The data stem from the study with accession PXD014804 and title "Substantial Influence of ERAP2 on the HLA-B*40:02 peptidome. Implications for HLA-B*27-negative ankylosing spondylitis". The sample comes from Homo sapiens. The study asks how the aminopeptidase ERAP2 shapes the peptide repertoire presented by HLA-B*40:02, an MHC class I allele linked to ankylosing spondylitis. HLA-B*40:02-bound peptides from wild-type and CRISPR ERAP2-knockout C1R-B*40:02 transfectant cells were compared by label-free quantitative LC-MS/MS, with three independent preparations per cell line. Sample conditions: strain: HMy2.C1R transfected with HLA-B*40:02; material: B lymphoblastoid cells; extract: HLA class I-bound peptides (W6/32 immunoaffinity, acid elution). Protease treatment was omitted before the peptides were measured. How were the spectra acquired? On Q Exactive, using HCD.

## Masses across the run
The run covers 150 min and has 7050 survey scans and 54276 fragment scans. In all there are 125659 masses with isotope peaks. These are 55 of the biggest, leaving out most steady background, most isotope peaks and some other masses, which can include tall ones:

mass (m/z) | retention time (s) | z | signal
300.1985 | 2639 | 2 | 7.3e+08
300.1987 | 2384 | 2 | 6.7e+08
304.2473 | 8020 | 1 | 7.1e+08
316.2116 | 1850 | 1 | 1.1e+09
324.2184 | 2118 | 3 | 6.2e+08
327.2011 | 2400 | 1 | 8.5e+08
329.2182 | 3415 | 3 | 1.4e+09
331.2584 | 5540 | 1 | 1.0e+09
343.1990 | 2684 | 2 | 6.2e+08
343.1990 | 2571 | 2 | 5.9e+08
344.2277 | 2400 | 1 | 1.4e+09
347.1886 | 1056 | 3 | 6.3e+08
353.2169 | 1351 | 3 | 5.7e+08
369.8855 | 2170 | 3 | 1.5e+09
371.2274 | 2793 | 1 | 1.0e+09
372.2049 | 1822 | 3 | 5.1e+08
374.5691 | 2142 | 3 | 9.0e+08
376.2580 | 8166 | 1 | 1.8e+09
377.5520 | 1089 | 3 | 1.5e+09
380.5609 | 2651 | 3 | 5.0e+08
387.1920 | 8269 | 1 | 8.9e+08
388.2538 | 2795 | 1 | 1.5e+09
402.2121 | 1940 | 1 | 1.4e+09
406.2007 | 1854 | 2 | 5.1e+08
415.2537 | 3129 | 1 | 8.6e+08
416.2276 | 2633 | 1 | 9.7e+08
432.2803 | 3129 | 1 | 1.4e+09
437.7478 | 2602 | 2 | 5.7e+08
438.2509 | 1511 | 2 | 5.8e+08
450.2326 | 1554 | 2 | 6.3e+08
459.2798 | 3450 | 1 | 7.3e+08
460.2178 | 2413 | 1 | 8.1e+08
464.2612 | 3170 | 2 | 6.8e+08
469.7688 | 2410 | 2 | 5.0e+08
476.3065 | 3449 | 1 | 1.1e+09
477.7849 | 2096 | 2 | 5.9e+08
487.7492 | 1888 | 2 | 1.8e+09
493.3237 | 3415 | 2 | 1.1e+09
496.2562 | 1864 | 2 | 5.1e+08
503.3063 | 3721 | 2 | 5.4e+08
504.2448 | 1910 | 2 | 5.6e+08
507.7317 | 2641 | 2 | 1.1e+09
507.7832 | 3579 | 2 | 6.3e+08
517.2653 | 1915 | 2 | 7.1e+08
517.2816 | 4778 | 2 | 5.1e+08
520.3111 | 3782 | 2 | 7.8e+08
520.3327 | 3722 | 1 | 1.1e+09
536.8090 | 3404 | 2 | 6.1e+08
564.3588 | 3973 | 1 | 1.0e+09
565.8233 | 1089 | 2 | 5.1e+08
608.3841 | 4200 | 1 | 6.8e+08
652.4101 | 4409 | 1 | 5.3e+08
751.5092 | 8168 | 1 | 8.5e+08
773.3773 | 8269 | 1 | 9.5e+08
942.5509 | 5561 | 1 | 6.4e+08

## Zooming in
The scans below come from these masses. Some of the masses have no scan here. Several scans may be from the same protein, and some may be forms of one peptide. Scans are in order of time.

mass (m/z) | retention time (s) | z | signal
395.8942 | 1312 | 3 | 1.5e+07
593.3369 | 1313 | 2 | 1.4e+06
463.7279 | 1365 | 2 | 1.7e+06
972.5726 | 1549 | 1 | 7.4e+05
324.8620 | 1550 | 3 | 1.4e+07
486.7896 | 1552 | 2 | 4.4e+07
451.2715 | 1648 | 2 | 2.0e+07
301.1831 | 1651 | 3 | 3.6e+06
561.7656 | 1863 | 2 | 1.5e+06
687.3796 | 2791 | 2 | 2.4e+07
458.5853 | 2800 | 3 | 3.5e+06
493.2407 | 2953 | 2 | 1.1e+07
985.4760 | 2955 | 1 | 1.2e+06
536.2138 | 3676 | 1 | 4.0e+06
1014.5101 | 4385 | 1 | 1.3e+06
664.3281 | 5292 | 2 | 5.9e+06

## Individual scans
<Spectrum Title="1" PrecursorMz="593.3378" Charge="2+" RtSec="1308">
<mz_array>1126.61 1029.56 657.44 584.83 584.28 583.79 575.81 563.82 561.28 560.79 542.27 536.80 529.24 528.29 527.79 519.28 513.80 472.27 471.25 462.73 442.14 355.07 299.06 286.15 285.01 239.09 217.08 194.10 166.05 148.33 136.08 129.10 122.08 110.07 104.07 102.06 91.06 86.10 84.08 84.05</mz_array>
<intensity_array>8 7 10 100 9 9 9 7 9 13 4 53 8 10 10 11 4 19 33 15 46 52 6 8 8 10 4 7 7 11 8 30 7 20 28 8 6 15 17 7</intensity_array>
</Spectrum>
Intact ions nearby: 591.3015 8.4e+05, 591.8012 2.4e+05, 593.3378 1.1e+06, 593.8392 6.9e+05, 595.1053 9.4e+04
Top hit: RENEQKRIL, probability 98%
Annotated peaks:
prec-NH3^2	584.83
b7^2	471.25
K-NH3 immonium	84.08
L/I immonium	86.10
b7-NH3^2	462.73
b8-NH3^2	519.28
y5	657.44
b8^2	527.79
b4	529.24
b2	286.15
E immonium	102.06
y8	1029.56
E-H2O immonium	84.05

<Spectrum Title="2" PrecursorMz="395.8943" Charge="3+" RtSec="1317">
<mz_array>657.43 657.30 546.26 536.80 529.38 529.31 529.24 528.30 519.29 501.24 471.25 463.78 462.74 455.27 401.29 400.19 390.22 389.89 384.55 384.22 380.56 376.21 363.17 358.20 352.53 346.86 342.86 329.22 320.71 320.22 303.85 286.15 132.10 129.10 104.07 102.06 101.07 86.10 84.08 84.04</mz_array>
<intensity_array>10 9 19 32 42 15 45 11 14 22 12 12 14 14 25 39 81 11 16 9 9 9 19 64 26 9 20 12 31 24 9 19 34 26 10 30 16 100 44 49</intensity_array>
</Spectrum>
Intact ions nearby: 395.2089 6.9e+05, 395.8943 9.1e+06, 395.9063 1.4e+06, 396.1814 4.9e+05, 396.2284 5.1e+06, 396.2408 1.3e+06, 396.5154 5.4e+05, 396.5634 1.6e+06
The same neutral mass as scan 1, at another charge and at about the same time. The peaks in common include scan 1's b2, b4 and b7^2.
Top hit: RENEQKRIL, probability 99%
Annotated peaks:
L/I immonium	86.10
prec-NH3^3	390.22
E-H2O immonium	84.04
b4	529.24
K-NH3 immonium	84.08
y4	529.38
b3	400.19
y1	132.10
y5-NH3^2	320.71
E immonium	102.06
y3	401.29
a4	501.24
b2	286.15
Q immonium	101.07
b7-NH3^2	462.74
y5^2	329.22
b7^2	471.25
prec-H2O^3	389.89
b5	657.30

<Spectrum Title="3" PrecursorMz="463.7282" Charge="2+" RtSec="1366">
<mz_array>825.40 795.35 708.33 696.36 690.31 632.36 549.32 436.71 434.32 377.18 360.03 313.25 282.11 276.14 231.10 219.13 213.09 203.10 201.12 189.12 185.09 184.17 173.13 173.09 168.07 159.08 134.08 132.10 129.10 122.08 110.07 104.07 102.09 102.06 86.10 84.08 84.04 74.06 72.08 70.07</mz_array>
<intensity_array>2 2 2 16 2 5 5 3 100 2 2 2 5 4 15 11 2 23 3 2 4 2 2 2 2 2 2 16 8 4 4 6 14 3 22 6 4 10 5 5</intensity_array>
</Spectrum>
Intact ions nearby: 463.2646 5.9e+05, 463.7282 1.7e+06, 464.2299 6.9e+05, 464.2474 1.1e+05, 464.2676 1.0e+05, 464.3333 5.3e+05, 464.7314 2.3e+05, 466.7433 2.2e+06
Top hit: TEM[Oxidation]KTTSL, probability 99%
Annotated peaks:
a2	203.10
L/I immonium	86.10
y1	132.10
y6	696.36
b2	231.10
y2	219.13
a1	74.06
K-NH3 immonium	84.08
y5	549.32
y6-CH4SO	632.36
E-H2O immonium	84.04
E immonium	102.06
y2-H2O	201.12
internal-M[Oxidation]KT	377.18
b7	795.35
b2-H2O	213.09
b6	708.33
y7	825.40
b6-H2O	690.31

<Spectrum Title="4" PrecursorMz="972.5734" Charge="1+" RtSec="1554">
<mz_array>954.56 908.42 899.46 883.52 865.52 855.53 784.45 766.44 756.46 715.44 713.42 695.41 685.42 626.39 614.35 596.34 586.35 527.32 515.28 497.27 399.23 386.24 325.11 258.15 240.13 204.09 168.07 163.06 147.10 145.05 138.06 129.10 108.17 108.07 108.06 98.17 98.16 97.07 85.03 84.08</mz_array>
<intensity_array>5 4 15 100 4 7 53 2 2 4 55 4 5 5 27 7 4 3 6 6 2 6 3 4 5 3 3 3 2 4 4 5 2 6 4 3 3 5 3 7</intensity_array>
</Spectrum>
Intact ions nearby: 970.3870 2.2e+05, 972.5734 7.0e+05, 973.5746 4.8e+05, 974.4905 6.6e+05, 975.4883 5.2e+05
Top hit: KEKEVVAVA, probability 99%
Annotated peaks:
b8	883.52
b6	713.42
b7	784.45
b5	614.35
K-NH3 immonium	84.08
b5-H2O	596.34
a8	855.53
b4-H2O	497.27
b3	386.24
b4	515.28
a6	685.42
prec-H2O	954.56
b2	258.15
b8-H2O	865.52
b6-H2O	695.41
y7	715.44
a5	586.35
internal-EVVA	399.23
a7	756.46
b7-H2O	766.44

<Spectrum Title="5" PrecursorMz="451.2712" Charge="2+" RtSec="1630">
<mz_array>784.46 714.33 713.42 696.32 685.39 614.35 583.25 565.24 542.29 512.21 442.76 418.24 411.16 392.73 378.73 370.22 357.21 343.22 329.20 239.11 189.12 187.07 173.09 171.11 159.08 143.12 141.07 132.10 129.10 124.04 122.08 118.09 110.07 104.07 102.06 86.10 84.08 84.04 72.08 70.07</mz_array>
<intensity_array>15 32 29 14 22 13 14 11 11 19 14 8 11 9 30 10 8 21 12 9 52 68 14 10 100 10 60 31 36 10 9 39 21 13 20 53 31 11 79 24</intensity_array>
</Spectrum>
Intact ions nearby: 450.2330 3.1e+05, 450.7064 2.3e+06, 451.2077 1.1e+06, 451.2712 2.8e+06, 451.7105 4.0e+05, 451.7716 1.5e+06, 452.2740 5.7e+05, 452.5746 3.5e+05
Compared with scan 4, this peptide measures about 71.04 Da lighter. Recurring here: that scan's b5, b6 and b7.
Top hit: KEKEVVAV, probability 90%
Annotated peaks:
V immonium	72.08
y2	189.12
y1	118.09
K-NH3 immonium	84.08
b6	713.42
E immonium	102.06
b7	784.46
prec-NH3^2	442.76
b5	614.35
E-H2O immonium	84.04
y2-H2O	171.11
b7^2	392.73
b6^2	357.21

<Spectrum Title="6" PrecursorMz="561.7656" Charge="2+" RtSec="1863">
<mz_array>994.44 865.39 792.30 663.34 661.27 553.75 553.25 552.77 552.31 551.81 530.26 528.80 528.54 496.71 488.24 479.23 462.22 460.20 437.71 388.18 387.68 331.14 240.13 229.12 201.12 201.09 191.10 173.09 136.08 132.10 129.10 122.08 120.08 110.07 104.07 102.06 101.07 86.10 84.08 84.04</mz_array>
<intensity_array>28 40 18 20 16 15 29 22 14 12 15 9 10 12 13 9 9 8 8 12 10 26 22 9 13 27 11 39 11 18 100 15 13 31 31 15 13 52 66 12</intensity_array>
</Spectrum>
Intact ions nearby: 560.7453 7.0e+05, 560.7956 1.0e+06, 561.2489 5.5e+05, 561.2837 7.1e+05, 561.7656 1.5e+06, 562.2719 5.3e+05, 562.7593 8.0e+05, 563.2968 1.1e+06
Top hit: KESDGFHRF, probability 90%
Annotated peaks:
K-NH3 immonium	84.08
y7	865.39
H immonium	110.07
prec-NH3^2	553.25
y8	994.44
b2-H2O	240.13
prec-H2O^2	552.77
y5	663.34
E immonium	102.06
F immonium	120.08
E-H2O immonium	84.04
b8^2	479.23
b4	460.20

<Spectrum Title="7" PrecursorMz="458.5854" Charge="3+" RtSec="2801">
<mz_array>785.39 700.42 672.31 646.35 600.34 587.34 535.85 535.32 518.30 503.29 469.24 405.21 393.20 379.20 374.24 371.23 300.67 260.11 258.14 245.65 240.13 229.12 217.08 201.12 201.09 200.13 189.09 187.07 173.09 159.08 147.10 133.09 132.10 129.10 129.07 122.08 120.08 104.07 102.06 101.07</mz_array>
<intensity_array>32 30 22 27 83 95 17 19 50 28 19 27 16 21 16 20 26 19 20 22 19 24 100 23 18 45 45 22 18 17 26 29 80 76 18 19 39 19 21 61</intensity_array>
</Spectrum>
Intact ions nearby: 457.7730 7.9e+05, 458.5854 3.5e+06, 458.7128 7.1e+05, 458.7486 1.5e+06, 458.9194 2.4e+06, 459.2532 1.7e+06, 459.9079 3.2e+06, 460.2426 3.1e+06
Top hit: KEFIQQPENKL, probability 99%
Annotated peaks:
y5	600.34
y1	132.10
Q immonium	101.07
b4	518.30
F immonium	120.08
b5	646.35
b3	405.21
y5^2	300.67
E immonium	102.06
b6-NH3^2	379.20
b2	258.14
b2-H2O	240.13
internal-PENK	469.24
y3	374.24

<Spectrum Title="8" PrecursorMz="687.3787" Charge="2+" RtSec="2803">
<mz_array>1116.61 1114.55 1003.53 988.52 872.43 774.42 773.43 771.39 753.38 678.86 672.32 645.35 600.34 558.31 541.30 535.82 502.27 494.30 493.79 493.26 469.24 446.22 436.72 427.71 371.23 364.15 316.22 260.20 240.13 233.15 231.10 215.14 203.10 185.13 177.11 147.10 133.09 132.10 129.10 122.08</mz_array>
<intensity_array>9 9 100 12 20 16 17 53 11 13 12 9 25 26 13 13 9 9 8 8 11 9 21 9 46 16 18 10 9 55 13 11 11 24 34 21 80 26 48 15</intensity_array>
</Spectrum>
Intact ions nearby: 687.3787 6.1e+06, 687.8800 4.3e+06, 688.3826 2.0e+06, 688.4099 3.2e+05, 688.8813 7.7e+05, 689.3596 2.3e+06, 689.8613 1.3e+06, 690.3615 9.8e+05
Top hit: KEFIQQPENKL, probability 85%; alternatively KEIFQQPENKL, probability 5%
Annotated peaks under the best match:
y1	132.10
y5	600.34
b6	774.42
prec-NH3^2	678.86
y2	260.20
b2-H2O	240.13
y9	1116.61
b9	1114.55

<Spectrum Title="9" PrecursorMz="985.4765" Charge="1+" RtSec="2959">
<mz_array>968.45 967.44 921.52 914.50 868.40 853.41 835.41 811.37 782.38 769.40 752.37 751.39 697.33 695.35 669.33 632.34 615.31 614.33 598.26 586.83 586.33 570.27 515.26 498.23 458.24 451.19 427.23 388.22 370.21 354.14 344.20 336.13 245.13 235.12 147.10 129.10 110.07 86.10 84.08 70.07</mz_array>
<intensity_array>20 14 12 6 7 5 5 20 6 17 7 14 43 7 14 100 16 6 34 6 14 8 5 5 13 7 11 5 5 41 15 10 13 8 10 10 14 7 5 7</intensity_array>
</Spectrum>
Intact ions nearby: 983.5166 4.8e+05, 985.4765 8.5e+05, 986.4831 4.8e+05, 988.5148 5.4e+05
Top hit: SEHPFVNGV, probability 99%
Annotated peaks:
y6	632.34
b6	697.33
b3	354.14
b5	598.26
b7	811.37
prec-NH3	968.45
y7	769.40
y6-NH3	615.31
internal-PFV	344.20
a6	669.33
H immonium	110.07
internal-PF	245.13
internal-PFVN	458.24
a5	570.27
internal-HP	235.12
b8	868.40
b4	451.19
P immonium	70.07
y7-NH3	752.37
y4-H2O	370.21
y4	388.22
internal-PFVNG	515.26

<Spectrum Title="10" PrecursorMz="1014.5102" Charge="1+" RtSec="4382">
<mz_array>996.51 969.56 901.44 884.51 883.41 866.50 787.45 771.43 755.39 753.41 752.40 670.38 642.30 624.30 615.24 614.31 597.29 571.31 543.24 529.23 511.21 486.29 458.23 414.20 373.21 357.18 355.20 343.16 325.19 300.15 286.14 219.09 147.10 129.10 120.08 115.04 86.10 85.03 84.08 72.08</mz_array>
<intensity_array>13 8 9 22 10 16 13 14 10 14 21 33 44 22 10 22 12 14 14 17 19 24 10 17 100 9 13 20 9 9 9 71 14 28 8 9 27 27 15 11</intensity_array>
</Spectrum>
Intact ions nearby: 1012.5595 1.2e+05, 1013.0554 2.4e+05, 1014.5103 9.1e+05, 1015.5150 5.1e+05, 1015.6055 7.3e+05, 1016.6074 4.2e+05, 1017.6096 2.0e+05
Top hit: GEVGADLPGSL, probability 99%
Annotated peaks:
y4	373.21
b7	642.30
L/I immonium	86.10
y5	486.29
b7-H2O	624.30
a7	614.31
b4	343.16
b6-H2O	511.21
b6	529.23
b5	414.20
y4-H2O	355.20
prec-H2O	996.51
V immonium	72.08
b10	883.41
internal-ADL	300.15
internal-EVGA	357.18
b3	286.14

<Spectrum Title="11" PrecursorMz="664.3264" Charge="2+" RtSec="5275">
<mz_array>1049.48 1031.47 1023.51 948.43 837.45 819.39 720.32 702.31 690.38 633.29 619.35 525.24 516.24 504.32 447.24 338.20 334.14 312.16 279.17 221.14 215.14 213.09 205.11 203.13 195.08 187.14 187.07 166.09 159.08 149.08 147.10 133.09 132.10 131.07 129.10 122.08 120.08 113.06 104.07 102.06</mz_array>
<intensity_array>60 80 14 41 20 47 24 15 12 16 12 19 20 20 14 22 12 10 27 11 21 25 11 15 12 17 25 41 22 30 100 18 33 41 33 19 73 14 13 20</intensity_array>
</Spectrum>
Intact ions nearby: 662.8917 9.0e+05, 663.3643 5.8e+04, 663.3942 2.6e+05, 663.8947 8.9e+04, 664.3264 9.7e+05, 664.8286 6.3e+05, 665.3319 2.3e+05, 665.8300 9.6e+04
Top hit: KEM[Oxidation]DLSVETLF, probability 99%
Annotated peaks:
b9-H2O	1031.47
F immonium	120.08
b9	1049.48
b7	819.39
y1	166.09
b8	948.43
y2	279.17
b6	720.32
internal-TL	215.14
b9-H2O^2	516.24
E immonium	102.06
b9^2	525.24
internal-TL-CO	187.14
b5	633.29
b6-H2O	702.31

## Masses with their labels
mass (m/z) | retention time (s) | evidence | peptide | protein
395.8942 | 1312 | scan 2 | RENEQKRIL | CTNNBL1
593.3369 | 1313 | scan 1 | RENEQKRIL | CTNNBL1
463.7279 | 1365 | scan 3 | TEM[Oxidation]KTTSL | SMG1
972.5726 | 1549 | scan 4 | KEKEVVAVA | SMG1
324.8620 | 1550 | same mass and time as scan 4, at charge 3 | KEKEVVAVA | SMG1
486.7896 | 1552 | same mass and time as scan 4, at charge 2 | KEKEVVAVA | SMG1
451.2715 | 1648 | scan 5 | KEKEVVAV | SMG1
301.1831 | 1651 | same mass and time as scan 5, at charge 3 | KEKEVVAV | SMG1
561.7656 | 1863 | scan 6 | KESDGFHRF | PLOD2
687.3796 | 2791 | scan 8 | KEFIQQPENKL | SMG1
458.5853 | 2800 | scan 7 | KEFIQQPENKL | SMG1
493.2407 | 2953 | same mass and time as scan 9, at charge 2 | SEHPFVNGV | CDR2
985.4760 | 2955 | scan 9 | SEHPFVNGV | CDR2
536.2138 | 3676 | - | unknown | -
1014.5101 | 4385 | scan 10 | GEVGADLPGSL | TICRR
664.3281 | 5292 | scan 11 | KEM[Oxidation]DLSVETLF | BORCS5

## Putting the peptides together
- Scans 3, 4, 5, 7 and 8: 4 peptides of Serine/threonine-protein kinase SMG1 (SMG1, Q96Q15). These scans cover residues 173-183, 537-545 and 1056-1063 of its 3661 residues.